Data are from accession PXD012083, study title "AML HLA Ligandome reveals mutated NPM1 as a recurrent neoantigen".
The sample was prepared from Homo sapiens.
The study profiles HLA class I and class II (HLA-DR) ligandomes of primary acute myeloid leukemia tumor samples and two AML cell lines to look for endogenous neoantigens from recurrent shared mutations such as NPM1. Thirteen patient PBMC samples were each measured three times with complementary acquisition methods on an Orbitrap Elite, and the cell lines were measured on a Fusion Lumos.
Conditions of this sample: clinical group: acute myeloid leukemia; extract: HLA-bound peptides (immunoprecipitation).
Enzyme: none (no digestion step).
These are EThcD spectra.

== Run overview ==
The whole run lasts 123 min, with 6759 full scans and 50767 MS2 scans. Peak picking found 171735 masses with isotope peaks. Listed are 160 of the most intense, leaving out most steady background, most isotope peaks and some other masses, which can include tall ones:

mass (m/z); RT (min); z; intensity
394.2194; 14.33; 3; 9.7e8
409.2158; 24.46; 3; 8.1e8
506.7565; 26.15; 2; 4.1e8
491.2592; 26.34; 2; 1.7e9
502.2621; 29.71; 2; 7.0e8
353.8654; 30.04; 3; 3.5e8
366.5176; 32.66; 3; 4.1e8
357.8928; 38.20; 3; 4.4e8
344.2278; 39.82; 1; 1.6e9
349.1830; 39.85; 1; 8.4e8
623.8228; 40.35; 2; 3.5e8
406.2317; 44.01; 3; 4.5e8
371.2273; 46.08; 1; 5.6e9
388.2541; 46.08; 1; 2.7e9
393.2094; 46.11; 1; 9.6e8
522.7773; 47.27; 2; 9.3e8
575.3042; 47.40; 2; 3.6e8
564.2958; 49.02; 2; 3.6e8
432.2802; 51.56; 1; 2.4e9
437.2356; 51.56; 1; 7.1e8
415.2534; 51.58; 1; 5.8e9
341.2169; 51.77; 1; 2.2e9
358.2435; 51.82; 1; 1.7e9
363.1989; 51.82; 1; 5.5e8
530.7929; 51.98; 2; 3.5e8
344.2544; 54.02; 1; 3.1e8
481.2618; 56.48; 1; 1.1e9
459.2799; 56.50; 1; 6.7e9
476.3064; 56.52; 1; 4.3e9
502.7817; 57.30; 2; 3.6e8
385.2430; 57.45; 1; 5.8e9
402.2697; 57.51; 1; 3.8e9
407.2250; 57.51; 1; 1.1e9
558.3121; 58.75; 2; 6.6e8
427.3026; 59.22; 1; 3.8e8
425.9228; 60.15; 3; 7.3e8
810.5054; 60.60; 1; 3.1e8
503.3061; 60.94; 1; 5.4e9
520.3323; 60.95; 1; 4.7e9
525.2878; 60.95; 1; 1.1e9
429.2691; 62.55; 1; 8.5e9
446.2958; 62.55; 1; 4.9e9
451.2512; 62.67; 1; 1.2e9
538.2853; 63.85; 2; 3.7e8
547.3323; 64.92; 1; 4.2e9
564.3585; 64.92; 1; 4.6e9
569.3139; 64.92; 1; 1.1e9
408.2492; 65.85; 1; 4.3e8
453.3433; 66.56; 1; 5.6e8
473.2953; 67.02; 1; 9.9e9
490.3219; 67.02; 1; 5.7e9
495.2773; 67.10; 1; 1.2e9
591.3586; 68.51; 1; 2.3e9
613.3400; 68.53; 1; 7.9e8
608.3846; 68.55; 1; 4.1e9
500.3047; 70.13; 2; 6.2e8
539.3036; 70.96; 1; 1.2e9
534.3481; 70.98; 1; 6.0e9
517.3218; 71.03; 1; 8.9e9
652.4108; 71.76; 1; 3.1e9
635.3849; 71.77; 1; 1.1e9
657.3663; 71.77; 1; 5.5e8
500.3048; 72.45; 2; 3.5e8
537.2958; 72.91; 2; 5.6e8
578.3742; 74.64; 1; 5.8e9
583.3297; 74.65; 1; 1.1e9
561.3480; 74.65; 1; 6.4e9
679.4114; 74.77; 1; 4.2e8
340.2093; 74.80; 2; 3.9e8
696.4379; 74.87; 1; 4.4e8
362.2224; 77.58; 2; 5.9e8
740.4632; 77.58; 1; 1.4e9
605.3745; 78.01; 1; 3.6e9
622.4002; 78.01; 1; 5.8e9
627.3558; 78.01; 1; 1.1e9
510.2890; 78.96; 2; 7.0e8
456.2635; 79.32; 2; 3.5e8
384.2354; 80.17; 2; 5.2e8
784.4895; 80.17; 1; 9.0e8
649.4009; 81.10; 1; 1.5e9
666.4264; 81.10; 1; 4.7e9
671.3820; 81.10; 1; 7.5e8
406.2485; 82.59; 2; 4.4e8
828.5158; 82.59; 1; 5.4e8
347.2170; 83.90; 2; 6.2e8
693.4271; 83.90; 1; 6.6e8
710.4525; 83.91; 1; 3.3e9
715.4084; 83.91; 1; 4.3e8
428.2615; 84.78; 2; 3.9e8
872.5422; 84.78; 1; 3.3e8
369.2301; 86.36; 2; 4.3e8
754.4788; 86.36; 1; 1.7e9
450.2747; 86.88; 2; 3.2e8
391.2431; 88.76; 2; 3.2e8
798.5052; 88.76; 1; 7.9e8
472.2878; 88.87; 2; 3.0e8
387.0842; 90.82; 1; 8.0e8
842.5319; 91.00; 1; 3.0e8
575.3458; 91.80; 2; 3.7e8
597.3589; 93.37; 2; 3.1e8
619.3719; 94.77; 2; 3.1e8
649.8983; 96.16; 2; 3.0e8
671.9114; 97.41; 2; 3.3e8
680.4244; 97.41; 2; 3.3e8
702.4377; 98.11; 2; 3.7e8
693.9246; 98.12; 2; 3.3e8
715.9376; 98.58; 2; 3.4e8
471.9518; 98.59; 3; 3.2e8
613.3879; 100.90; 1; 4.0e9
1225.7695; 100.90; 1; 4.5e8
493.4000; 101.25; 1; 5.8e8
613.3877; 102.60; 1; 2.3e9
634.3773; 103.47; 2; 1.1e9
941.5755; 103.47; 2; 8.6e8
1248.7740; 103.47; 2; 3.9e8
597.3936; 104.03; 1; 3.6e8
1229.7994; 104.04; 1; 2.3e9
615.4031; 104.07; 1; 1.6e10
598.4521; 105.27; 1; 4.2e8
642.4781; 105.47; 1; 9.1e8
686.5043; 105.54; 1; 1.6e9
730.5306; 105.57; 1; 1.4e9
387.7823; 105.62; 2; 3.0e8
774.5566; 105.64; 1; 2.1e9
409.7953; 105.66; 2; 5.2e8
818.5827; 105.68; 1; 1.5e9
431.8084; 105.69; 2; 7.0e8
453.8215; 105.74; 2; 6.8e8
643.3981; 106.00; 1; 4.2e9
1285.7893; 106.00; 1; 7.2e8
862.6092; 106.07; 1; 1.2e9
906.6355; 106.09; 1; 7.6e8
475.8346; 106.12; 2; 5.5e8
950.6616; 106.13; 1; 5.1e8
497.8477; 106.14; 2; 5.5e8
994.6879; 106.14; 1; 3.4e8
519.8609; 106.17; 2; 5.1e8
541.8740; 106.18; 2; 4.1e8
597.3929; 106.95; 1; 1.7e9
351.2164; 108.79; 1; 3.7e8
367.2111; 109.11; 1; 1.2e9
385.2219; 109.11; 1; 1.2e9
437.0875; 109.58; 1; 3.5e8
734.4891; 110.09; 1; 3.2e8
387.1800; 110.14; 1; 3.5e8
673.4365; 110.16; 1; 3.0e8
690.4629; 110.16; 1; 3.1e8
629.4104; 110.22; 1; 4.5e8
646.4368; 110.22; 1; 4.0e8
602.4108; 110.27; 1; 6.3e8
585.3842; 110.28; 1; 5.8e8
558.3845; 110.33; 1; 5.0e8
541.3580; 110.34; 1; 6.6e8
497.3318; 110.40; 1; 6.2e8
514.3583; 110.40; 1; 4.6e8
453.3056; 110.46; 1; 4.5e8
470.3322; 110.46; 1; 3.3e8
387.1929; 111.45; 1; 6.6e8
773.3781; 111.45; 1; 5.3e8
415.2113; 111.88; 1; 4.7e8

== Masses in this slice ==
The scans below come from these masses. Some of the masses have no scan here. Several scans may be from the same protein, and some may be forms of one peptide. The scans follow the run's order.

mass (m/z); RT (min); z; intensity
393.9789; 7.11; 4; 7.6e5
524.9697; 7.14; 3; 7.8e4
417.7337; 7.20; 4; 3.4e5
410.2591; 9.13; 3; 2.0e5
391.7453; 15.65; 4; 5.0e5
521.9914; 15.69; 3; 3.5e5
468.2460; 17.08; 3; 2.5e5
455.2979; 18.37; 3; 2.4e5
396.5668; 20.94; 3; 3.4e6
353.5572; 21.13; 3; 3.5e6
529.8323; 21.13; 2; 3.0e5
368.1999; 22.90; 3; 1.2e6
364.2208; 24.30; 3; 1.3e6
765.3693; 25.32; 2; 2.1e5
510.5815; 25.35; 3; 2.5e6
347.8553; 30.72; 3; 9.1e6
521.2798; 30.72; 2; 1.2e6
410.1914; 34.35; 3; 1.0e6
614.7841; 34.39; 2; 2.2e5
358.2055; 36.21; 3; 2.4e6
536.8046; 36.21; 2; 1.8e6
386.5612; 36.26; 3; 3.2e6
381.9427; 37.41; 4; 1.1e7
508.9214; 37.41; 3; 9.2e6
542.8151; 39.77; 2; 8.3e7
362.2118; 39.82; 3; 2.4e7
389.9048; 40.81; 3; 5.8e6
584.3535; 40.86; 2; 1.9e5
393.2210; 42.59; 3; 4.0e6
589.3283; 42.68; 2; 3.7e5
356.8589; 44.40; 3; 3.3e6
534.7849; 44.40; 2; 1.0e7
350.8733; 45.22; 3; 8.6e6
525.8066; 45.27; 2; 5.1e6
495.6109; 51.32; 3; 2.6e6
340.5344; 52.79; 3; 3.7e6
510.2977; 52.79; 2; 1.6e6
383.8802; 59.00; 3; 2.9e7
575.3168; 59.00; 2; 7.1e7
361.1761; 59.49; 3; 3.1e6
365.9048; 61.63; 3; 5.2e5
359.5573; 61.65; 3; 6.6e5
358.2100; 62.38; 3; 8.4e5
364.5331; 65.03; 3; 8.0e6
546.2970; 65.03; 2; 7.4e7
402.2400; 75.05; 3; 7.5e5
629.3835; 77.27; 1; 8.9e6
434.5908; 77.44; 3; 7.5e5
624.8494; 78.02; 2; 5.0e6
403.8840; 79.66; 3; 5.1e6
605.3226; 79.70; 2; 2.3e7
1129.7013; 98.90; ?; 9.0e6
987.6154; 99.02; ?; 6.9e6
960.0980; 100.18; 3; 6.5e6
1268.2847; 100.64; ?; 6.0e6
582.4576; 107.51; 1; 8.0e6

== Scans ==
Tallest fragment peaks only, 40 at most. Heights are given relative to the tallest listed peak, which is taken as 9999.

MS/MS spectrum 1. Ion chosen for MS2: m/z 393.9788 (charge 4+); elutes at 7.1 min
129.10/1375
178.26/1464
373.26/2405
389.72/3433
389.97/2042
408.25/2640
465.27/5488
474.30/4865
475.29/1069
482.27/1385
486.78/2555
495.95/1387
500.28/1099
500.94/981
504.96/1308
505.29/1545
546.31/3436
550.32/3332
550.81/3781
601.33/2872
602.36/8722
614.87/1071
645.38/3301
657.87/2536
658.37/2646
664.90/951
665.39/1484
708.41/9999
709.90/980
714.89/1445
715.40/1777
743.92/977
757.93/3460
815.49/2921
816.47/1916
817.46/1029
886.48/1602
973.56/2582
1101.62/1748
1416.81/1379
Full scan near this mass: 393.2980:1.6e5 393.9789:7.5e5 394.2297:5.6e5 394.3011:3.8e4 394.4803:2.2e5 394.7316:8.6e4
Ions assigned: y13^3 at 482.27; z5 at 546.31; z6 +V at 645.38; z9^2 +RGN at 486.78; z10^2 +Q at 550.81; z11^2 +T at 601.33; z12^2 +I at 657.87; z13^2 +N at 714.89; c3 +KNI at 373.26; c4 +T at 474.30; c5 +Q at 602.36; c7 +RG at 815.49; c7^2 at 408.25; c8^2 +N at 465.27; c10^2 +VA at 550.32; c12^2 +KT at 664.90; c13^2 +S at 708.41; z9+H at 973.56; z10+H at 1101.62; precursor-NH3^4 at 389.72; precursor-NH3^4 M+1 at 389.97; z12^2 M+1 at 658.37; z13^2 M+1 at 715.40
Best hit: KNITQRGNVAKTSR
Assignment confidence: confident
Not ruled out: -
From: Stress-associated endoplasmic reticulum protein 1 (SERP1, Q9Y6X1)

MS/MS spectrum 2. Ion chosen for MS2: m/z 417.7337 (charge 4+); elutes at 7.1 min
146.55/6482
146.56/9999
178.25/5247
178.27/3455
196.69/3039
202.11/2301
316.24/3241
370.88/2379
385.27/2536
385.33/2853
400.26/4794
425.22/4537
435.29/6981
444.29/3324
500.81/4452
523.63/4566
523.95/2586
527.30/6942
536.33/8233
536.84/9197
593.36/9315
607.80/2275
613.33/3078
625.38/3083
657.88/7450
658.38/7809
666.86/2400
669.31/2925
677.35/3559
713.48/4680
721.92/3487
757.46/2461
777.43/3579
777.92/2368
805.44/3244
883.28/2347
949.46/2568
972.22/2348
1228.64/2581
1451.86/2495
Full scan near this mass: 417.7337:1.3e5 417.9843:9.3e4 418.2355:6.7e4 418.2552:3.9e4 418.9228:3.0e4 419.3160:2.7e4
Ions assigned: z6 at 669.31; z10^2 at 613.33; z11^2 +Q at 677.35; c3 +VAK at 316.24; c4 +Q at 444.29; c6 +RI at 713.48; c7^2 +R at 435.29; c8^2 +M at 500.81; c9^2 +A at 536.33; c10^2 +N at 593.36; c11^2 +E at 657.88; c12^2 +K at 721.92; c13^3 +H at 527.30; c9^2 M+1 at 536.84; c11^2 M+1 at 658.38
Best hit: VAKQRIRMANEKHS
Assignment confidence: confident
Not ruled out: -
From: Stress-associated endoplasmic reticulum protein 1 (SERP1, Q9Y6X1) (or a close relative)

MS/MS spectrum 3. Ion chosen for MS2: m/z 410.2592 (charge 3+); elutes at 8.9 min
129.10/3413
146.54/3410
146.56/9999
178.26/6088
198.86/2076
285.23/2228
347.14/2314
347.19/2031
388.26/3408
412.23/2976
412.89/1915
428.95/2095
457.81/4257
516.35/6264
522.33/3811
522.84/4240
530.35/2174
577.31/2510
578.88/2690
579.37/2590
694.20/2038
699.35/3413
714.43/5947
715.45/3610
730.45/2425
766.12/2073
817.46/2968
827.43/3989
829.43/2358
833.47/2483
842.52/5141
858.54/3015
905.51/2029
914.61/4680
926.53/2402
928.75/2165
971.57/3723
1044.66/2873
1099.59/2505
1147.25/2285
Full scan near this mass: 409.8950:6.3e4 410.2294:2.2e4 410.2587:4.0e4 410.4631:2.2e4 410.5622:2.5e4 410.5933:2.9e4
Ions assigned: y7 at 730.45; y8 +K at 858.54; z7 at 714.43; z8 +K at 842.52; z9 +E at 971.57; c3 +KLE at 388.26; c4 +K at 516.35; c8 at 914.61; c8^2 at 457.81; c9^2 +E at 522.33; c10^2 +L at 578.88
Best hit: KLEKAKAKELA
Assignment confidence: confident
Not ruled out: -
From: Large ribosomal subunit protein eL8 (RPL7A, P62424)

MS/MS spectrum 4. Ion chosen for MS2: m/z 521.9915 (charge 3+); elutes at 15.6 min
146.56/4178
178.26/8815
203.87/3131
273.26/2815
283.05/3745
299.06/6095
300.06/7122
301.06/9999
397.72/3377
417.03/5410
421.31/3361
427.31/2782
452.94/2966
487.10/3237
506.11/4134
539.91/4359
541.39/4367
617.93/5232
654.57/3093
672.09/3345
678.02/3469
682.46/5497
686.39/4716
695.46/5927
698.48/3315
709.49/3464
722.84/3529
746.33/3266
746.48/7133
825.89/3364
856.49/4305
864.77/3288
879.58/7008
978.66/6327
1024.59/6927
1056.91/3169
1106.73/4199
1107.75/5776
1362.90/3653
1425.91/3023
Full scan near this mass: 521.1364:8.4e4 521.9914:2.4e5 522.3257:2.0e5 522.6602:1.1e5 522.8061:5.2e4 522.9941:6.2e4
Ions assigned: z6 at 686.39; z8 +AV at 856.49; z10 +AP at 1024.59; b4 at 427.31; c5 at 541.39; c7 +AP at 709.49; c9 +AV at 879.58; c10 +V at 978.66; c11 +K at 1106.73; c12^2 +K at 617.93; c13 +Q at 1362.90; c14^2 +E at 746.48
Best hit: KKVAPAPAVVKKQEA
Assignment confidence: confident
Not ruled out: -
From: Large ribosomal subunit protein eL8 (RPL7A, P62424)

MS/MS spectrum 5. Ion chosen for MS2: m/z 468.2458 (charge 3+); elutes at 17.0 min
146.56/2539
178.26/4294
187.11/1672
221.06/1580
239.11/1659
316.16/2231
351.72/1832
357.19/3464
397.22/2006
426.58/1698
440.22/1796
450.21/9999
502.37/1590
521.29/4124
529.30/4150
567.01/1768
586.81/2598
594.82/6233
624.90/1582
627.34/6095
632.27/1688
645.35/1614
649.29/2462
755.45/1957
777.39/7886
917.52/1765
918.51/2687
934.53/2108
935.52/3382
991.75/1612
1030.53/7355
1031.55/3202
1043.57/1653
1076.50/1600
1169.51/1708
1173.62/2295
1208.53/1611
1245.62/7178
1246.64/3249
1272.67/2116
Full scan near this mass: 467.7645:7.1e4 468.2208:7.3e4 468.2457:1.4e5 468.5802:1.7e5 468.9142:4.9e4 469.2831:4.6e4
Ions assigned: y9^2 at 529.30; y10^2 +M at 594.82; z5 at 627.34; z6 +K at 755.45; z9^2 +ASQ at 521.29; z10^2 +M at 586.81; b6 at 632.27; c6 at 649.29; c7 +K at 777.39; c9 +RP at 1030.53; c11 +SQ at 1245.62; z10+H at 1173.62; a2 at 187.11
Best hit: DVMASQKRPSQR
Assignment confidence: confident
Not ruled out: -
From: Myelin basic protein (MBP, P02686)

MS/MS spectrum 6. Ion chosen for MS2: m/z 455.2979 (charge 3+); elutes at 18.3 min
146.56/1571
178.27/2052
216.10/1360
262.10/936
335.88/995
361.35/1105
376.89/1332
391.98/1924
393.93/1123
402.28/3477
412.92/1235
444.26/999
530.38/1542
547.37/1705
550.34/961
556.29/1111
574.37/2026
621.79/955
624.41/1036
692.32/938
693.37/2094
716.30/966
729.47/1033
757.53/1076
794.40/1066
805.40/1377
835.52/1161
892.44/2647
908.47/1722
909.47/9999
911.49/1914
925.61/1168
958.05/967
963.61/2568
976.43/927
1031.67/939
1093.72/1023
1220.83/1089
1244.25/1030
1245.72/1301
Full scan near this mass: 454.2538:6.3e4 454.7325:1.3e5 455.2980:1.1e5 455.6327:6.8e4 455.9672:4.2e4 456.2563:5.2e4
Ions assigned: z9 at 835.52; z10 +K at 963.61; b12^2 at 574.37; c4 at 402.28; c5 +K at 530.38; c7 +KV at 757.53; c9 +AP at 925.61; c11 +AP at 1093.72; c11^2 at 547.37; b6-NH3 at 624.41
Best hit: KAKGKKVAPAPAVV
Assignment confidence: probable
Not ruled out: -
From: Large ribosomal subunit protein eL8 (RPL7A, P62424)

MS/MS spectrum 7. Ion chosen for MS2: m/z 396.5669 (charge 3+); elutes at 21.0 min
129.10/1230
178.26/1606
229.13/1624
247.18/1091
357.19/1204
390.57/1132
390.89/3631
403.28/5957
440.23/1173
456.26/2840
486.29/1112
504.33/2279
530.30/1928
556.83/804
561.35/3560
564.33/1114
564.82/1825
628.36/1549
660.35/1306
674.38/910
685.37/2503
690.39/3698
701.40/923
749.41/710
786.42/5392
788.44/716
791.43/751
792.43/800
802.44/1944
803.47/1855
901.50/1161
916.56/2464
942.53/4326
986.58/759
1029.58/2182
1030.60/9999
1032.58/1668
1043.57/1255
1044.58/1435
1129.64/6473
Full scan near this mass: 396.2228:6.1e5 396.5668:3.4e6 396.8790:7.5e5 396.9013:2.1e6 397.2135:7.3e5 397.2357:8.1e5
Ions assigned: y6 at 701.40; y7 +T at 802.44; y9^2 +TR at 530.30; z5 at 628.36; z6 +G at 685.37; z7 +T at 786.42; z8 +R at 942.53; z9 +T at 1043.57; c2 +KT at 247.18; c3 +R at 403.28; c4 +T at 504.33; c5 +G at 561.35; c6 +E at 690.39; c7 +L at 803.47; c8 +I at 916.56; c9 +N at 1030.60; z9+H at 1044.58; precursor-H2O^3 at 390.57; precursor-NH3^3 at 390.89
Best hit: KTRTGELINR
Assignment confidence: confident
Not ruled out: -
From: ATP-binding cassette sub-family B member 10, mitochondrial (ABCB10, Q9NRK6)

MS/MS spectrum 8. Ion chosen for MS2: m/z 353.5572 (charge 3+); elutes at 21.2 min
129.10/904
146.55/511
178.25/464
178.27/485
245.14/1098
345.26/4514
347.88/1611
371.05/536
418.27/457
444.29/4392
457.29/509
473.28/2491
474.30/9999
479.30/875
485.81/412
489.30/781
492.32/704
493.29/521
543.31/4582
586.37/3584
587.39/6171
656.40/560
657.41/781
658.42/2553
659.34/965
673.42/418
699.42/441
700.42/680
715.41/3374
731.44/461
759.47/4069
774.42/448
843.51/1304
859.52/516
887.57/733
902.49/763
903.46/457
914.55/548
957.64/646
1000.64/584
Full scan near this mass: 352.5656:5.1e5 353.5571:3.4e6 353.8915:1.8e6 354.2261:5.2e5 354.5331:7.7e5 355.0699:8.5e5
Ions assigned: y4 at 418.27; y5 +A at 489.30; y7 +EL at 731.44; y8 +K at 859.52; z5 at 473.28; z6 +L at 586.37; z7 +E at 715.41; z8 +K at 843.51; z9 +A at 914.55; b9^2 at 492.32; c3 +KAK at 345.26; c4 +E at 474.30; c5 +L at 587.39; c6 +A at 658.42; c7 +T at 759.47; c8 +K at 887.57; c8^2 at 444.29; c9 +L at 1000.64; precursor-NH3^3 at 347.88
Best hit: KAKELATKLG
Assignment confidence: confident
Not ruled out: -
From: Large ribosomal subunit protein eL8 (RPL7A, P62424)

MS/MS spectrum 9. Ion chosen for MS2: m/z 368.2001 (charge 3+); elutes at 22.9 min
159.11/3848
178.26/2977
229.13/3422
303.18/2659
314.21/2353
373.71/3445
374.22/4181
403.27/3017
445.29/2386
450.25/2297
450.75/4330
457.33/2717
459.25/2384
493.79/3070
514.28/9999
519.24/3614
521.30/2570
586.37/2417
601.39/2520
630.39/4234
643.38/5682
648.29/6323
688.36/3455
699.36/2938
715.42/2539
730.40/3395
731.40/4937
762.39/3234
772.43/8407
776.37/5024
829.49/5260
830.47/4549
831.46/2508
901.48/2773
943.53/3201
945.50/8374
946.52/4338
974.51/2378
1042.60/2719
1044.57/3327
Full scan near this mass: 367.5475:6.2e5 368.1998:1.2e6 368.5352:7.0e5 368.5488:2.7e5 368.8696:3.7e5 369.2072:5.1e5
Ions assigned: y6^2 at 373.71; z5 at 643.38; z6 +S at 730.40; c6 at 688.36; c8 +KE at 945.50; z6+H at 731.40
Best hit: ENISQVKER
Assignment confidence: probable
Not ruled out: -
From: Structural maintenance of chromosomes protein 5 (SMC5, Q8IY18)

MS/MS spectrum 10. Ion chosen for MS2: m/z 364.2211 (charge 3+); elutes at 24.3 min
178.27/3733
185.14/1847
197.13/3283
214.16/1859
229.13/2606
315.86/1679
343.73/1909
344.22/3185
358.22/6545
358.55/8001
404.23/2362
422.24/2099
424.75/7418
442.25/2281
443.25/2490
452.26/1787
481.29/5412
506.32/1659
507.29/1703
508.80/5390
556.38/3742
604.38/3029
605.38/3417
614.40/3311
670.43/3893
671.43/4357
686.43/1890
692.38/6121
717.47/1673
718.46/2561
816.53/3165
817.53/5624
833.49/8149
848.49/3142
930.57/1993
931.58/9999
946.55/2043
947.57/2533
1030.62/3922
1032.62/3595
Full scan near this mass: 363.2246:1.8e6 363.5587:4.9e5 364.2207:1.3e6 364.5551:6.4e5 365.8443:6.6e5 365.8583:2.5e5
Ions assigned: y5 at 686.43; y5^2 at 343.73; z4 at 556.38; z5 +N at 670.43; c4 at 422.24; c6 +NR at 692.38; c7 +R at 848.49; c7^2 at 424.75; c8^2 +L at 481.29; z5+H at 671.43; precursor-H2O^3 at 358.22; precursor-NH3^3 at 358.55
Best hit: SIFGNRRLK
Assignment confidence: confident
Not ruled out: -
From: Peroxiredoxin-5, mitochondrial (PRDX5, P30044)

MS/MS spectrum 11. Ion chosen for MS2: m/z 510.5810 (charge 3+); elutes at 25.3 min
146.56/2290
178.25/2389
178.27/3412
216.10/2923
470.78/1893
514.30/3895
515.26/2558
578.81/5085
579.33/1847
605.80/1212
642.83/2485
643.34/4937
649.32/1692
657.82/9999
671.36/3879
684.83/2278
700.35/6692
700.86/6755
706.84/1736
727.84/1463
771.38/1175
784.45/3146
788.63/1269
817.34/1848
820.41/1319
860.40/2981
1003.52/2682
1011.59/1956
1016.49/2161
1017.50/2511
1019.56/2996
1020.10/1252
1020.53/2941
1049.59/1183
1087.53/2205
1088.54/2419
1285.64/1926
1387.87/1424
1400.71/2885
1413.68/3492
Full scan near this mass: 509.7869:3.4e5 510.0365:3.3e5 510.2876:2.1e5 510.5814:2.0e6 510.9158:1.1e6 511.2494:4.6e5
Ions assigned: y11^2 at 657.82; z7 at 860.40; z8 +R at 1016.49; z9 +A at 1087.53; z12^2 +NPN at 706.84; b2 +TN at 216.10; c5 at 515.26; c6 +R at 671.36; c7 +L at 784.45; c8^2 +R at 470.78; c9^2 +S at 514.30; c10^2 +E at 578.81; c11 +E at 1285.64; c11^2 at 643.34; c12^2 +N at 700.35; y11-NH3^2 at 649.32; z8+H at 1017.50; z9+H at 1088.54; z12+H at 1413.68; c12^2 M+1 at 700.86
Best hit: TNPNARLRSEENE
Assignment confidence: confident
Not ruled out: -
From: Large ribosomal subunit protein eL32 (RPL32, P62910)

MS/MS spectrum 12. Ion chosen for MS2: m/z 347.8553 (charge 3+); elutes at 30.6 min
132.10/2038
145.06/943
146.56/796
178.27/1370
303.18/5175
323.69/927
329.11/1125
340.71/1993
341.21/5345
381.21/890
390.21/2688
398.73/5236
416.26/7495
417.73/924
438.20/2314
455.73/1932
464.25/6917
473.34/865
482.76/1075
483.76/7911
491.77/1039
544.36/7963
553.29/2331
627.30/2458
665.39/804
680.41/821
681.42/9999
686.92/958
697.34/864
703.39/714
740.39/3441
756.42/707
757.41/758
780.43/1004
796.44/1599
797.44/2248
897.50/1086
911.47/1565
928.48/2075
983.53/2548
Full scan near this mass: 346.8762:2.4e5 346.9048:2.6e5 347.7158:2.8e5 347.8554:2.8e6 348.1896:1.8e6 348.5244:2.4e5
Ions assigned: y1 +L at 132.10; z5 at 627.30; z6 +L at 740.39; b6^2 at 390.21; b7^2 +M at 455.73; c2 +ER at 303.18; c3 +L at 416.26; c4 +K at 544.36; c5 +H at 681.42; c5^2 at 341.21; c6 +D at 796.44; c6^2 at 398.73; c7^2 +M at 464.25; b5-H2O^2 at 323.69; b6-H2O^2 at 381.21; c5-H at 680.41
Best hit: ERLKHDML
Assignment confidence: confident
Not ruled out: -
From: RAD50-interacting protein 1 (RINT1, Q6NUQ1)

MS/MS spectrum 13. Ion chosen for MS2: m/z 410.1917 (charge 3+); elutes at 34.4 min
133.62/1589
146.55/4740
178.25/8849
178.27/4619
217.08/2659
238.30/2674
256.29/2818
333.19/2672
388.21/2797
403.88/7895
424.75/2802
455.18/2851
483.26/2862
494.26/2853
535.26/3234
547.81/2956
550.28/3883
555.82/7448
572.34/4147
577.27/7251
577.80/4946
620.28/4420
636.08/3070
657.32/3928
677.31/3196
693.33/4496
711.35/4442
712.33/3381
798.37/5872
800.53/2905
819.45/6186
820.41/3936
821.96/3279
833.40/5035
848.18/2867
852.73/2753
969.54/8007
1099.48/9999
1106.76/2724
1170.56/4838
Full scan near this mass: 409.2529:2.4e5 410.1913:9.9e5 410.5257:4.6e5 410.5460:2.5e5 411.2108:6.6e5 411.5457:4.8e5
Ions assigned: y2 +WK at 333.19; y4 +SD at 535.26; y6 +GT at 693.33; z5 at 620.28; z6 +G at 677.31; z7 +R at 833.40; b2 +ES at 217.08; c6 at 711.35; c7 +S at 798.37; c9 +DW at 1099.48
Best hit: ESYRGTSDWK
Assignment confidence: confident
Not ruled out: -
From: Mitochondrial import inner membrane translocase subunit Tim22 (TIMM22, Q9Y584)

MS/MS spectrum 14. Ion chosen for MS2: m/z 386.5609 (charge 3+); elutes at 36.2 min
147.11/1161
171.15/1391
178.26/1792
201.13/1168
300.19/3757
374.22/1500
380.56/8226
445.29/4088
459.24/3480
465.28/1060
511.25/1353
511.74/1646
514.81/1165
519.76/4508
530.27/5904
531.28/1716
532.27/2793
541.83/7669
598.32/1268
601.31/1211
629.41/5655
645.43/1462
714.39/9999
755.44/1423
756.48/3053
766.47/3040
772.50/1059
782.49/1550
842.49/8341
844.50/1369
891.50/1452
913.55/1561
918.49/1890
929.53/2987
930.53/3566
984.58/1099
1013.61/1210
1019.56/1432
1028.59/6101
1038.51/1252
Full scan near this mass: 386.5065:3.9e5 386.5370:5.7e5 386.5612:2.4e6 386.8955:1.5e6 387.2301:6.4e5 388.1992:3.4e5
Ions assigned: y1 +K at 147.11; y6 at 645.43; y7 +H at 782.49; y8^2 +F at 465.28; z4 at 445.29; z6 +AI at 629.41; z7 +H at 766.47; z8 +F at 913.55; c4 at 530.27; c5 +A at 601.31; c6 +I at 714.39; c7 +K at 842.49; c8 +S at 929.53; c9 +V at 1028.59; a2 at 201.13; precursor-H2O^3 at 380.56
Best hit: EVFHAIKSVK
Assignment confidence: confident
Not ruled out: -
From: Coatomer subunit beta (COPB1, P53618)

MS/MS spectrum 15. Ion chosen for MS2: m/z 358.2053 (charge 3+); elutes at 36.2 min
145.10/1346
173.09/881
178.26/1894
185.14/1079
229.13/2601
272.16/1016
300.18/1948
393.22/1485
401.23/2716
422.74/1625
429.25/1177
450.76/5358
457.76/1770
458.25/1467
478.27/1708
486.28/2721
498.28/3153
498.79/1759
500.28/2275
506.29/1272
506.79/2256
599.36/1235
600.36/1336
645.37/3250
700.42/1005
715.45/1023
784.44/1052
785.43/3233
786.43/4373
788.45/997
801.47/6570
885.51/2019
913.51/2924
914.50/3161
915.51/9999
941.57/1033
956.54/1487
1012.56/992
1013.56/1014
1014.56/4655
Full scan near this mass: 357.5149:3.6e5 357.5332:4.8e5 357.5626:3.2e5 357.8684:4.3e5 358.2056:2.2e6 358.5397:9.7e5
Ions assigned: y6^2 at 401.23; y7^2 +V at 450.76; y8^2 +A at 486.28; z3 +RNR at 429.25; z4 +A at 500.28; z5 +V at 599.36; z5^2 at 300.18; z6 +W at 785.43; z6^2 at 393.22; z8^2 +AV at 478.27; b2 +TA at 173.09; b3 +V at 272.16; b7 at 784.44; c6 at 645.37; c7 +R at 801.47; c8 +N at 915.51; z5+H at 600.36; z6+H at 786.43; z7+H at 885.51; z8+H at 956.54; a2 at 145.10
Best hit: TAVWVARNR
Assignment confidence: confident
Not ruled out: -
From: Coatomer subunit alpha (COPA, P53621)

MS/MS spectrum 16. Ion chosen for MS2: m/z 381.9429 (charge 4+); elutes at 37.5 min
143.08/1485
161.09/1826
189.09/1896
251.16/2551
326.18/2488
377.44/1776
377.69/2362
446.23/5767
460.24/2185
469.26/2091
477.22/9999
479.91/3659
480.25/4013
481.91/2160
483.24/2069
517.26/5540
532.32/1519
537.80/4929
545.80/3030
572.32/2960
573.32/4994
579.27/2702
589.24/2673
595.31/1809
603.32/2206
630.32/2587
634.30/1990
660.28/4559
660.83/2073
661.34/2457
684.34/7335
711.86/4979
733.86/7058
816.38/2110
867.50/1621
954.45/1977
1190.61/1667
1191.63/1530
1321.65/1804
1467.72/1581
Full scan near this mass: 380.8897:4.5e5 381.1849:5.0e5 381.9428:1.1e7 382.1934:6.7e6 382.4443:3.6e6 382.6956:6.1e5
Ions assigned: y4 at 532.32; y9^2 at 545.80; y10^2 +D at 603.32; y11^3 +M at 446.23; y12^3 +T at 479.91; z5 at 573.32; z8^2 +ARH at 469.26; z9^2 +H at 537.80; z10^2 +D at 595.31; z11^2 +M at 660.83; b2 +ST at 189.09; c5 at 589.24; c6 +A at 660.28; c7 +R at 816.38; c8^2 +H at 477.22; c10^2 +GF at 579.27; c12^2 +LP at 684.34; y5-NH3 at 572.32; z7+H at 867.50; z10+H at 1190.61; z11+H at 1321.65; a2 at 161.09; precursor-H2O^4 at 377.44; precursor-NH3^4 at 377.69; y12^3 M+1 at 480.25
Best hit: STMDHARHGFLPR
Assignment confidence: confident
Not ruled out: -
From: Myelin basic protein (MBP, P02686)

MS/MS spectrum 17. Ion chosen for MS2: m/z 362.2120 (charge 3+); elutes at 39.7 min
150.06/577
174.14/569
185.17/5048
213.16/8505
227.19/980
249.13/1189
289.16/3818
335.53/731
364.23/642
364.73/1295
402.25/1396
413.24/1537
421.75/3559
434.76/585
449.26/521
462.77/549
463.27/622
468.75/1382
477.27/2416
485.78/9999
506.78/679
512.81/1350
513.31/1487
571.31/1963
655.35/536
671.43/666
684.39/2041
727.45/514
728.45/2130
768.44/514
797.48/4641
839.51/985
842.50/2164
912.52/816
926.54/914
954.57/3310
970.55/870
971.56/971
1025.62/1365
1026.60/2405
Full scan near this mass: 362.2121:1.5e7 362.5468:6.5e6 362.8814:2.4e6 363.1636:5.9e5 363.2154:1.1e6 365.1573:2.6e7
Ions assigned: z5 at 571.31; z6 +I at 684.39; z7 +I at 797.48; b7^2 at 413.24; b8^2 +Q at 477.27; c2 +DR at 289.16; c3 +I at 402.25; c5 +IR at 671.43; c6 +G at 728.45; c6^2 at 364.73; c7 +N at 842.50; c7^2 at 421.75; c8 +Q at 970.55; c8^2 at 485.78; b8-NH3^2 at 468.75; c6-H at 727.45; c8 M+1 at 971.56
Best hit: DRIIRGNQL
Assignment confidence: confident
Not ruled out: -
From: COP9 signalosome complex subunit 4 (COPS4, Q9BT78)

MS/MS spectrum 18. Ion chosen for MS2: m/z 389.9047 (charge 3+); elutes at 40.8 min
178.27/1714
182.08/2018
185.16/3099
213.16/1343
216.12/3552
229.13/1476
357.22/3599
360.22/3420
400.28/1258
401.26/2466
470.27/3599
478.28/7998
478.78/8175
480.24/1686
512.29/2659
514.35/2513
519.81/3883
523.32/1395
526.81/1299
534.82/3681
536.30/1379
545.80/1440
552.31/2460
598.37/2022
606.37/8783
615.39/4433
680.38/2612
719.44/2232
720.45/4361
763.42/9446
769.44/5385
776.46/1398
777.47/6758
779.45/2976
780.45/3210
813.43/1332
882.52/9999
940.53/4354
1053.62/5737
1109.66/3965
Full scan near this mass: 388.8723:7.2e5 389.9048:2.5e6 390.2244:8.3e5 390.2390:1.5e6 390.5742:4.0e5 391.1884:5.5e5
Ions assigned: y7^2 at 478.28; y8^2 +I at 534.82; z3 +LRK at 400.28; z5 +RY at 719.44; z5^2 at 360.22; z6 +G at 776.46; z7^2 +Y at 470.27; z8^2 +I at 526.81; b2 +VI at 213.16; c5 at 606.37; c6 +Y at 769.44; c7 +L at 882.52; c8^2 +R at 519.81; z5+H at 720.45; z6+H at 777.47; z7+H at 940.53; z8+H at 1053.62; a2 at 185.16; y7^2 M+1 at 478.78
Best hit: VIYGRYLRK
Assignment confidence: confident
Not ruled out: -
From: ATP-binding cassette sub-family B member 10, mitochondrial (ABCB10, Q9NRK6)

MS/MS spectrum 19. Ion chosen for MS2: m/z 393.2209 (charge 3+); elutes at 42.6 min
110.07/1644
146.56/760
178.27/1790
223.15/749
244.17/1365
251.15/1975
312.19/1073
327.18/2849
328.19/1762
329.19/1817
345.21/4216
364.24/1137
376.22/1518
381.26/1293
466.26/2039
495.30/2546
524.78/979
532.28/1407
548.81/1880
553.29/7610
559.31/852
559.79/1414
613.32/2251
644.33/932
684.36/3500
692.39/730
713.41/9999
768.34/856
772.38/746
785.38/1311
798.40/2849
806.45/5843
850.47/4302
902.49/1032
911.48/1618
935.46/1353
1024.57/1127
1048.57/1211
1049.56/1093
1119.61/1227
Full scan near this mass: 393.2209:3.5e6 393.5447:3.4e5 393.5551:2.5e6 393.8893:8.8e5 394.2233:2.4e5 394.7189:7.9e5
Ions assigned: y2 +PK at 244.17; y3 +T at 345.21; z3 +TPK at 329.19; z4 +H at 466.26; z5 +F at 613.32; z6 +A at 684.36; z7 +N at 798.40; z8 +I at 911.48; z9 +L at 1024.57; b2 +HL at 251.15; b3 +I at 364.24; c3 +HLI at 381.26; c4 +N at 495.30; c6 +AF at 713.41; c7 +H at 850.47; c9 +TP at 1048.57; c9^2 at 524.78; y3-NH3 at 328.19; a2 at 223.15; Imm-H at 110.07
Best hit: HLINAFHTPK
Assignment confidence: confident
Not ruled out: -
From: ATP-dependent zinc metalloprotease YME1L1 (YME1L1, Q96TA2)

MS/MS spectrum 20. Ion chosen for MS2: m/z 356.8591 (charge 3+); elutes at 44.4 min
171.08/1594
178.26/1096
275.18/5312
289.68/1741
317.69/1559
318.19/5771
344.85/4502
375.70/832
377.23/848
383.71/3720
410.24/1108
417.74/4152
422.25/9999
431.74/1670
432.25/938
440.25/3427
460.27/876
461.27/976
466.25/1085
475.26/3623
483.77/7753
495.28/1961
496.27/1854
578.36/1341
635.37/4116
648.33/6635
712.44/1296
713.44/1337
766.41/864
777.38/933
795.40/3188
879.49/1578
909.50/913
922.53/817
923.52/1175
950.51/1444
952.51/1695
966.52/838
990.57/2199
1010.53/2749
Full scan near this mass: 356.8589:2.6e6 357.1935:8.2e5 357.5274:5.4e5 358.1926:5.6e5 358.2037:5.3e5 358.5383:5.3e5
Ions assigned: z6 at 648.33; z7 +F at 795.40; b7^2 at 431.74; b8^2 +S at 475.26; c2 +TR at 275.18; c3 +F at 422.25; c4 +R at 578.36; c4^2 at 289.68; c5 +G at 635.37; c5^2 at 318.19; c6 +M at 766.41; c6^2 at 383.71; c7 +I at 879.49; c7^2 at 440.25; c8 +S at 966.52; c8^2 at 483.77; z8+H at 952.51; b8-H2O^2 at 466.25; a3 at 377.23
Best hit: TRFRGMIST
Assignment confidence: confident
Not ruled out: -
From: SH3KBP1-binding protein 1 (SHKBP1, Q8TBC3) (or a close relative)

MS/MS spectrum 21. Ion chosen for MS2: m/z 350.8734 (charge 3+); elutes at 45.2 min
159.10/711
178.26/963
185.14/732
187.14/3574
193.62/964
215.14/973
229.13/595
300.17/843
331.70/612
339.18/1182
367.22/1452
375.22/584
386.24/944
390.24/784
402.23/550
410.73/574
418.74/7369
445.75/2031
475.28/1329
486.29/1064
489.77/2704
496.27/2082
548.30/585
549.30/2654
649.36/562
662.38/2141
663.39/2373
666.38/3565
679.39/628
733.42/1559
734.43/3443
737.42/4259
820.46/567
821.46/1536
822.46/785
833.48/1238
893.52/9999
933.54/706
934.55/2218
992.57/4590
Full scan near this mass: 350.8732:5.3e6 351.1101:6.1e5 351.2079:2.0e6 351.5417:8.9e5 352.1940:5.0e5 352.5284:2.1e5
Ions assigned: y6^2 at 375.22; y7^2 +S at 418.74; y8^2 +L at 475.28; z1 +R at 159.10; z3 +AR at 386.24; z3^2 at 193.62; z4 +Y at 549.30; z5 +L at 662.38; z5^2 at 331.70; z6 +A at 733.42; z6^2 at 367.22; z7 +S at 820.46; z7^2 at 410.73; z8 +L at 933.54; b2 +TL at 215.14; b5 +SAL at 486.29; b6 +Y at 649.36; c4 at 390.24; c6 +LY at 666.38; c7 +A at 737.42; c8 +R at 893.52; y4-NH3 at 548.30; z5+H at 663.39; z6+H at 734.43; z7+H at 821.46; z8+H at 934.55; a2 at 187.14
Best hit: TLSALYARR
Assignment confidence: confident
Not ruled out: -
From: Bax inhibitor 1 (TMBIM6, P55061)

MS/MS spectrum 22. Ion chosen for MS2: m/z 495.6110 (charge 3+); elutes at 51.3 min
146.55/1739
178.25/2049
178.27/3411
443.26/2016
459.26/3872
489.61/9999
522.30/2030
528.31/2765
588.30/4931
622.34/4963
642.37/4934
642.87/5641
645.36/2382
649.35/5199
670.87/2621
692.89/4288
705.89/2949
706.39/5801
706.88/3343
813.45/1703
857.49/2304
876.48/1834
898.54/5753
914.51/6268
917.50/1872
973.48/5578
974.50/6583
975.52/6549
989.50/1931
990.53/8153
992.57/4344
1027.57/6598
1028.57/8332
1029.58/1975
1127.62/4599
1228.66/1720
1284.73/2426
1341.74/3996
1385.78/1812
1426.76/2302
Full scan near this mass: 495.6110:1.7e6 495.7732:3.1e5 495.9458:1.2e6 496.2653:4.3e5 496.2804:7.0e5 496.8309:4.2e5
Ions assigned: y6 at 645.36; y9^2 +ERI at 522.30; y11^2 +AE at 622.34; z8 at 898.54; z9 +E at 1027.57; z12^2 +LAE at 670.87; c4 at 459.26; c5 +E at 588.30; c7 +RI at 857.49; c8 +G at 914.51; c9 +N at 1028.57; c10 +V at 1127.62; c11^2 +R at 642.37; c12^2 +T at 692.89; precursor-H2O^3 at 489.61; c11^2 M+1 at 642.87
Best hit: QLAEERIGNVRTV
Assignment confidence: confident
Not ruled out: -
From: ATP-binding cassette sub-family B member 10, mitochondrial (ABCB10, Q9NRK6)

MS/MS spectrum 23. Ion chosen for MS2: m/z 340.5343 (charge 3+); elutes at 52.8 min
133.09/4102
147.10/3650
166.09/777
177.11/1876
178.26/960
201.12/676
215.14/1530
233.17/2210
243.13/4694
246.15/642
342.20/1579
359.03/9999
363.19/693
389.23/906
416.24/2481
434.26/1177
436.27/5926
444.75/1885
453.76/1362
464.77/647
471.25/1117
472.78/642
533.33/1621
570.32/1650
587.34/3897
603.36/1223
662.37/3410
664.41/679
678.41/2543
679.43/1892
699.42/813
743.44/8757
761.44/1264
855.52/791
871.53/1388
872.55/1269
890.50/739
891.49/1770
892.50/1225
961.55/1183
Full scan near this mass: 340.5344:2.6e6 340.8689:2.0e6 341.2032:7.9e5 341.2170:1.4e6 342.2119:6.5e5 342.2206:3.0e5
Ions assigned: y1 +F at 166.09; y6^2 at 389.23; y7^2 +E at 453.76; z3 +RKF at 434.26; z4 +V at 533.33; z5 +E at 662.37; z6 +V at 761.44; z7 +E at 890.50; b2 +IE at 243.13; b3 +V at 342.20; b4 +E at 471.25; b5 +V at 570.32; c5 at 587.34; c6 +R at 743.44; c7 +K at 871.53; c7^2 at 436.27; y7-H2O^2 at 444.75; z7+H at 891.49; a2 at 215.14
Best hit: IEVEVRKF
Assignment confidence: confident
Not ruled out: -
From: Nucleolar protein 11 (NOL11, Q9H8H0)

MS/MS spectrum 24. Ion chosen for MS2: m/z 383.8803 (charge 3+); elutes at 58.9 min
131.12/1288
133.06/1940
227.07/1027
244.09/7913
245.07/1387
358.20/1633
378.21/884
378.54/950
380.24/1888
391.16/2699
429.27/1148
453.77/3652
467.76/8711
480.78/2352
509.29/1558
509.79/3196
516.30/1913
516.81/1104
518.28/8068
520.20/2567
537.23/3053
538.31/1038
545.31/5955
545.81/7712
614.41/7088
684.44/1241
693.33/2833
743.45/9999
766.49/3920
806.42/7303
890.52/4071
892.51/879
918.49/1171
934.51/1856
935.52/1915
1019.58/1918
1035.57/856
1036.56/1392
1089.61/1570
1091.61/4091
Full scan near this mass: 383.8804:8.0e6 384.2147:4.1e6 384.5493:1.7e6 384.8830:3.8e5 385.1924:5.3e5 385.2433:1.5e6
Ions assigned: y6^2 at 380.24; y7^2 +F at 453.77; z5 at 614.41; z6 +E at 743.45; z7 +F at 890.52; z8^2 +Q at 509.79; b2 +DQ at 244.09; b3 +F at 391.16; b4 +E at 520.20; c1 +D at 133.06; c4 +QFE at 537.23; c5 +R at 693.33; c6 +I at 806.42; c7 +K at 934.51; c7^2 at 467.76; c8 +T at 1035.57; c8^2 at 518.28; y8-NH3^2 at 509.29; b2-NH3 at 227.07; precursor-NH3^3 at 378.21; precursor-NH3^3 M+1 at 378.54; c7 M+1 at 935.52
Best hit: DQFERIKTL
Assignment confidence: confident
Not ruled out: -
From: cAMP-dependent protein kinase catalytic subunit alpha (PRKACA, P17612)

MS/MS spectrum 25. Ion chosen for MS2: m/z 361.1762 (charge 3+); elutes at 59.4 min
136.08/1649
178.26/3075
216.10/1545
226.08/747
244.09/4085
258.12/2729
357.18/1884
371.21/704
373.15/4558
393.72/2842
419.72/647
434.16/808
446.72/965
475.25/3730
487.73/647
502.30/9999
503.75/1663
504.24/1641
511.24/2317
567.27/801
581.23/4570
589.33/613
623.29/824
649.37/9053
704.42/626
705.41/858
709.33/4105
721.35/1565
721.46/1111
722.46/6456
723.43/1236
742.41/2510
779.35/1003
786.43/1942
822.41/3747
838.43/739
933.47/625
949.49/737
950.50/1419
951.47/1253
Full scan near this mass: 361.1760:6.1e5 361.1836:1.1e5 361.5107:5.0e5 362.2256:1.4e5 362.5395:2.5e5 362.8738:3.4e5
Ions assigned: y6 at 838.43; y6^2 at 419.72; z3 +HYM at 434.16; z4 +F at 581.23; z5 +K at 709.33; z6 +L at 822.41; b2 +NE at 244.09; b3 +L at 357.18; c4 at 502.30; c5 +F at 649.37; c6 +H at 786.43; c6^2 at 393.72; c7 +Y at 949.49; c7^2 at 475.25; b2-H2O at 226.08; a2 at 216.10; Imm-Y at 136.08
Best hit: NELKFHYM
Assignment confidence: confident
Not ruled out: -
From: Trafficking protein particle complex subunit 2-like protein (TRAPPC2L, Q9UL33)

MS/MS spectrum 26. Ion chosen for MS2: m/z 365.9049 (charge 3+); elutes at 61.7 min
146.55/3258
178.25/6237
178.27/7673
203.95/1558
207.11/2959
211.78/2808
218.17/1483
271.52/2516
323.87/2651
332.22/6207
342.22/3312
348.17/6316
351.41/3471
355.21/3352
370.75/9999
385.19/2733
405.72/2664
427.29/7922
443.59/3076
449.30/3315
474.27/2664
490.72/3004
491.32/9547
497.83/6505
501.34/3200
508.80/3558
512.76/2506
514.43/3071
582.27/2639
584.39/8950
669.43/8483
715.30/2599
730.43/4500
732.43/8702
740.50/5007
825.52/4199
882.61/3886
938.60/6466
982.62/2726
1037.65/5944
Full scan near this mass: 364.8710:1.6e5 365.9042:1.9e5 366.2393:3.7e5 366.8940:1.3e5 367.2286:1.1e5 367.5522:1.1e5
Ions assigned: y7^2 at 449.30; y8^2 +P at 497.83; y8^3 at 332.22; z5 at 669.43; c5 at 584.39; c6 +R at 740.50; c6^2 at 370.75; c7^2 +L at 427.29; c8^2 +Q at 491.32
Best hit: TPLVRRLQL
Assignment confidence: confident
Not ruled out: -
From: SH3KBP1-binding protein 1 (SHKBP1, Q8TBC3)

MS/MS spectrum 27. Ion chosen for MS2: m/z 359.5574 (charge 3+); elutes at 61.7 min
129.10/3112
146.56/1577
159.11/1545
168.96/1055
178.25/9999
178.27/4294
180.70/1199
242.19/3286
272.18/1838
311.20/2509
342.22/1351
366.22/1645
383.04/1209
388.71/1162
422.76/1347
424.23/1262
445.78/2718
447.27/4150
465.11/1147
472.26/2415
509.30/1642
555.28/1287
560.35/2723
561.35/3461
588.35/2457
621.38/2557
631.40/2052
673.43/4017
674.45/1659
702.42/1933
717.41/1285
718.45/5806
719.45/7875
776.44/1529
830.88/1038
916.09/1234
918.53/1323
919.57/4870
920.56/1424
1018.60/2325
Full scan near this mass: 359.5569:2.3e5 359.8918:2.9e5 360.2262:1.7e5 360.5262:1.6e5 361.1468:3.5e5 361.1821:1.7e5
Ions assigned: y7^2 at 445.78; z5 at 631.40; c4 at 447.27; c5 +L at 560.35; c6 +I at 673.43; c8 +FV at 919.57; a2 at 159.11
Best hit: SVSRLIFVR
Assignment confidence: likely
Not ruled out: -
From: Prolyl endopeptidase (PREP, P48147), if the peptide is right

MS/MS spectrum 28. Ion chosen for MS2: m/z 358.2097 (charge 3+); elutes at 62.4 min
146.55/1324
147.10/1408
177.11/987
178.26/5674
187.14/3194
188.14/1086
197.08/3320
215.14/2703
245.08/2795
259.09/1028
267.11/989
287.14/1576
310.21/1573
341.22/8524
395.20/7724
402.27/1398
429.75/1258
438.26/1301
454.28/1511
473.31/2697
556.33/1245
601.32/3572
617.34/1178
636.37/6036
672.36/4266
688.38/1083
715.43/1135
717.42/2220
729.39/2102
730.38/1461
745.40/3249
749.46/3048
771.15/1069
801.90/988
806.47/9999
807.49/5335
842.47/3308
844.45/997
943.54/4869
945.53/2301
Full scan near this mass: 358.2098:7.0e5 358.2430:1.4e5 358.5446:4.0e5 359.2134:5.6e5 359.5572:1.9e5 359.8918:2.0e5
Ions assigned: y4 at 454.28; y5 +Y at 617.34; y6 +A at 688.38; y7 +G at 745.40; y8^2 +L at 429.75; z5 at 601.32; z6 +A at 672.36; z7 +G at 729.39; z8 +L at 842.47; b2 +IT at 215.14; c4 at 402.27; c5 +A at 473.31; c6 +Y at 636.37; c7 +L at 749.46; c8 +G at 806.47; c9 +H at 943.54; b3-H2O at 310.21; a2 at 187.14
Best hit: ITLGAYLGHK
Assignment confidence: confident
Not ruled out: -
From: Apoptosis regulator Bcl-2 (BCL2, P10415)

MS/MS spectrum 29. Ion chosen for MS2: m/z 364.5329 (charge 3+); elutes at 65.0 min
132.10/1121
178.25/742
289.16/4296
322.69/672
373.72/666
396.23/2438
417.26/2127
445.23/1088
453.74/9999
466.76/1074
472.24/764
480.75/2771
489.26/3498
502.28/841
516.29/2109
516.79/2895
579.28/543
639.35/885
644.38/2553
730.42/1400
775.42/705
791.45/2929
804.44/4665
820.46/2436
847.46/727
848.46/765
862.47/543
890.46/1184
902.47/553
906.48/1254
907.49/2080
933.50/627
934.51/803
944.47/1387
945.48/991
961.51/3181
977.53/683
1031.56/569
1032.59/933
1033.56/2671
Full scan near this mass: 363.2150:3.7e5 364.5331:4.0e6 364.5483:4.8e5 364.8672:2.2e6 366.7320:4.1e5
Ions assigned: y1 +L at 132.10; y5 at 579.28; y7 +KI at 820.46; z7 at 804.44; b7^2 at 445.23; b8^2 +A at 480.75; c2 +DR at 289.16; c3 +K at 417.26; c5 +IN at 644.38; c5^2 at 322.69; c6 +F at 791.45; c6^2 at 396.23; c7 +D at 906.48; c7^2 at 453.74; c8 +A at 977.53; c8^2 at 489.26; b8-NH3^2 at 472.24
Best hit: DRKINFDAL
Assignment confidence: confident
Not ruled out: -
From: Bax inhibitor 1 (TMBIM6, P55061)

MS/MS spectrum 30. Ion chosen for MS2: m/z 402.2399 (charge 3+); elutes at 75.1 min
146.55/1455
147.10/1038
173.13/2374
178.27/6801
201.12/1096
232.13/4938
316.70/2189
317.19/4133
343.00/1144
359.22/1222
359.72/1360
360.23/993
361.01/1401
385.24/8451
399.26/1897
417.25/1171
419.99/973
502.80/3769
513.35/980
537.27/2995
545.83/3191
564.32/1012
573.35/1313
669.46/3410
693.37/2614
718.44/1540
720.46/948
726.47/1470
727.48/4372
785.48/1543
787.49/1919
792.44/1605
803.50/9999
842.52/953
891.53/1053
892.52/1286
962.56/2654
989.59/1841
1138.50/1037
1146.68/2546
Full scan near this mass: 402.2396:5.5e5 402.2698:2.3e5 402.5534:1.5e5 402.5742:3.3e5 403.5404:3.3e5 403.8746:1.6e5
Ions assigned: y9^2 at 502.80; z5 at 513.35; z6 +R at 669.46; z7 +G at 726.47; b2 +SI at 201.12; c5 at 537.27; c6 +R at 693.37; c7 +V at 792.44; c8 +V at 891.53; c9 +A at 962.56; c10^2 +K at 545.83; z9+H at 989.59; a2 at 173.13
Best hit: SIFDGRVVAKL
Assignment confidence: confident
Not ruled out: -
From: Calcium load-activated calcium channel (TMCO1, Q9UM00)

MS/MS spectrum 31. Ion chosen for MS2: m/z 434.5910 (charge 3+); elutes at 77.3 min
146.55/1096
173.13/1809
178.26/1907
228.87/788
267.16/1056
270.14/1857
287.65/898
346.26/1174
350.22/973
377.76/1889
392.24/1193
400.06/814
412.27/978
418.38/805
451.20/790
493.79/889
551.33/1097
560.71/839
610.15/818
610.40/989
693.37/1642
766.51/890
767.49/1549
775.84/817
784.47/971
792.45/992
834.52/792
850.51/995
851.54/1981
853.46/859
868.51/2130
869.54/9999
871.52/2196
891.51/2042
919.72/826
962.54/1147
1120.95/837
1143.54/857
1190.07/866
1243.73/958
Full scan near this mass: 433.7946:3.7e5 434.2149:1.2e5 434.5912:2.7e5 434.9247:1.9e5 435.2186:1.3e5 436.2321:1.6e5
Against scan 30, the neutral mass is about 97.05 Da heavier. Recurring here: scan 30's c6, c7, c8 and c9. Moved by the same mass, divided by the ion's charge: that scan's y9^2 to 551.33 (y10^2 here), z5 to 610.40 (z6 here), z6 to 766.51 (z7 here).
Ions assigned: y10^2 at 551.33; z4 at 412.27; z6 +VV at 610.40; z7 +R at 766.51; c6 at 693.37; c7 +V at 792.45; c8 +V at 891.51; c9 +A at 962.54; a2 at 173.13
Best hit: SIFDGRVVAKLP
Assignment confidence: confident
Not ruled out: -
From: Calcium load-activated calcium channel (TMCO1, Q9UM00)

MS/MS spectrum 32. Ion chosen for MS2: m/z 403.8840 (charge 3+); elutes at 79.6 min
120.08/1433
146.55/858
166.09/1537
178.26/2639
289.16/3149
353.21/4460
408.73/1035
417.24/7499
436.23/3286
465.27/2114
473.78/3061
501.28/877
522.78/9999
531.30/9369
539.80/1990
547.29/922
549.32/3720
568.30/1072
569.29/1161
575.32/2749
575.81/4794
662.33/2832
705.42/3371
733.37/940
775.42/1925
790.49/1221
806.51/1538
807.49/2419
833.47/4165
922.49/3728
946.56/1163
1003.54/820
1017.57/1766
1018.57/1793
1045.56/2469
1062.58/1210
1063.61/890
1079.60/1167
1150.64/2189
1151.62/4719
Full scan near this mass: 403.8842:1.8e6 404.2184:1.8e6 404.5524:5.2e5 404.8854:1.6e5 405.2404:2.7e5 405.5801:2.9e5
Ions assigned: y1 +F at 166.09; z5 at 662.33; z6 +L at 775.42; z7 +F at 922.49; z8^2 +R at 539.80; b6^2 at 408.73; b7^2 +L at 465.27; b8^2 +D at 522.78; c2 +DR at 289.16; c3 +F at 436.23; c4 +L at 549.32; c5 +R at 705.42; c5^2 at 353.21; c6 +Q at 833.47; c6^2 at 417.24; c7 +L at 946.56; c7^2 at 473.78; c8^2 +D at 531.30; z8+H at 1079.60; Imm-F at 120.08
Best hit: DRFLRQLDF
Assignment confidence: confident
Not ruled out: -
From: Coatomer subunit alpha (COPA, P53621)

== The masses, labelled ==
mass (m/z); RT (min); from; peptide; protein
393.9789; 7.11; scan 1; KNITQRGNVAKTSR; SERP1
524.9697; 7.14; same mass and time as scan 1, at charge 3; KNITQRGNVAKTSR; SERP1
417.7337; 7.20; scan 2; VAKQRIRMANEKHS; SERP1 (or a close relative)
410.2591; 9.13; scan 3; KLEKAKAKELA; RPL7A
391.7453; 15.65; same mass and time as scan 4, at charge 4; KKVAPAPAVVKKQEA; RPL7A
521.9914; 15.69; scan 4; KKVAPAPAVVKKQEA; RPL7A
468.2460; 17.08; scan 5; DVMASQKRPSQR; MBP
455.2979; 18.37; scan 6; KAKGKKVAPAPAVV; RPL7A
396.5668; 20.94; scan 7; KTRTGELINR; ABCB10
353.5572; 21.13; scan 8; KAKELATKLG; RPL7A
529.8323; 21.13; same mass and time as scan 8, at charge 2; KAKELATKLG; RPL7A
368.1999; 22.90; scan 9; ENISQVKER; SMC5
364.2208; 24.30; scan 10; SIFGNRRLK; PRDX5
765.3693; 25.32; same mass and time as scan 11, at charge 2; TNPNARLRSEENE; RPL32
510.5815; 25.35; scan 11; TNPNARLRSEENE; RPL32
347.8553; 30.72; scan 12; ERLKHDML; RINT1
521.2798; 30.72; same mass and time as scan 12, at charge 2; ERLKHDML; RINT1
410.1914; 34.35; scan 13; ESYRGTSDWK; TIMM22
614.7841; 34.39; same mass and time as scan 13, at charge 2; ESYRGTSDWK; TIMM22
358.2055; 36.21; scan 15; TAVWVARNR; COPA
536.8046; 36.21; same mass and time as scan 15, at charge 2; TAVWVARNR; COPA
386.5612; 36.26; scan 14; EVFHAIKSVK; COPB1
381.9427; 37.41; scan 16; STMDHARHGFLPR; MBP
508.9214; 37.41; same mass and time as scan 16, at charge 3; STMDHARHGFLPR; MBP
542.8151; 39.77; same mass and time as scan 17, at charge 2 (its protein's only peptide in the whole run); DRIIRGNQL; COPS4 (rests on one peptide)
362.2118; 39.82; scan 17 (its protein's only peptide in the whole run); DRIIRGNQL; COPS4 (rests on one peptide)
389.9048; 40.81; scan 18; VIYGRYLRK; ABCB10
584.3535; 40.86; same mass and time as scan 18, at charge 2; VIYGRYLRK; ABCB10
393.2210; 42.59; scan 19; HLINAFHTPK; YME1L1
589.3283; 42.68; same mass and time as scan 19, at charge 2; HLINAFHTPK; YME1L1
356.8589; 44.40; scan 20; TRFRGMIST; SHKBP1 (or a close relative)
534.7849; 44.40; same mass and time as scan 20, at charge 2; TRFRGMIST; SHKBP1 (or a close relative)
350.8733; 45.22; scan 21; TLSALYARR; TMBIM6
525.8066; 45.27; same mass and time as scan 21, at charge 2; TLSALYARR; TMBIM6
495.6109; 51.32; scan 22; QLAEERIGNVRTV; ABCB10
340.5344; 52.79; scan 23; IEVEVRKF; NOL11
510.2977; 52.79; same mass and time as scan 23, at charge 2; IEVEVRKF; NOL11
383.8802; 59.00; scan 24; DQFERIKTL; PRKACA
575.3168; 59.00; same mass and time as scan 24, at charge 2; DQFERIKTL; PRKACA
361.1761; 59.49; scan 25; NELKFHYM; TRAPPC2L
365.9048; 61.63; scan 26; TPLVRRLQL; SHKBP1
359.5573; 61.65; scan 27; SVSRLIFVR (uncertain); PREP, if the peptide is right
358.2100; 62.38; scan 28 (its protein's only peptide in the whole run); ITLGAYLGHK; BCL2 (rests on one peptide)
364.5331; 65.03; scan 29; DRKINFDAL; TMBIM6
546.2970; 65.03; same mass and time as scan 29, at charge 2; DRKINFDAL; TMBIM6
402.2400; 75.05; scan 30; SIFDGRVVAKL; TMCO1
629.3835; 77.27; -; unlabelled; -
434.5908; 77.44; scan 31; SIFDGRVVAKLP; TMCO1
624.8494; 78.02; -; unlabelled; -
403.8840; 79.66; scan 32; DRFLRQLDF; COPA
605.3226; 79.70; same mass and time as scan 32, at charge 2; DRFLRQLDF; COPA
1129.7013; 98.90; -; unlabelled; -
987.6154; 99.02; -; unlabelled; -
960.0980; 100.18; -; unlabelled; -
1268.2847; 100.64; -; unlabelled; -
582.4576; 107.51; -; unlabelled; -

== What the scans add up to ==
- Scans 1 and 2: 2 peptides of Stress-associated endoplasmic reticulum protein 1 (SERP1, Q9Y6X1). These scans cover residues 2-29 of its 66 residues. 1 of the peptides could also come from a close relative.
- Scans 3, 4, 6 and 8: 4 peptides of Large ribosomal subunit protein eL8 (RPL7A, P62424). These scans cover residues 6-24 and 252-266 of its 266 residues.
- Scans 5 and 16: 2 peptides of Myelin basic protein (MBP, P02686). These scans cover residues 132-143 and 153-165 of its 304 residues.
- Scans 7, 18 and 22: 3 peptides of ATP-binding cassette sub-family B member 10, mitochondrial (ABCB10, Q9NRK6). These scans cover residues 265-274, 330-338 and 352-364 of its 738 residues.
- Scans 15 and 32: 2 peptides of Coatomer subunit alpha (COPA, P53621). These scans cover residues 338-346 and 417-425 of its 1224 residues.
- Scans 20 and 26: 2 peptides of SH3KBP1-binding protein 1 (SHKBP1, Q8TBC3). These scans cover residues 104-112 and 459-467 of its 707 residues. 1 of the peptides could also come from a close relative.
- Scans 21 and 29: 2 peptides of Bax inhibitor 1 (TMBIM6, P55061). These scans cover residues 5-13 and 129-137 of its 237 residues.
- Scans 30 and 31: 2 peptides of Calcium load-activated calcium channel (TMCO1, Q9UM00). These scans cover residues 158-169 of its 239 residues.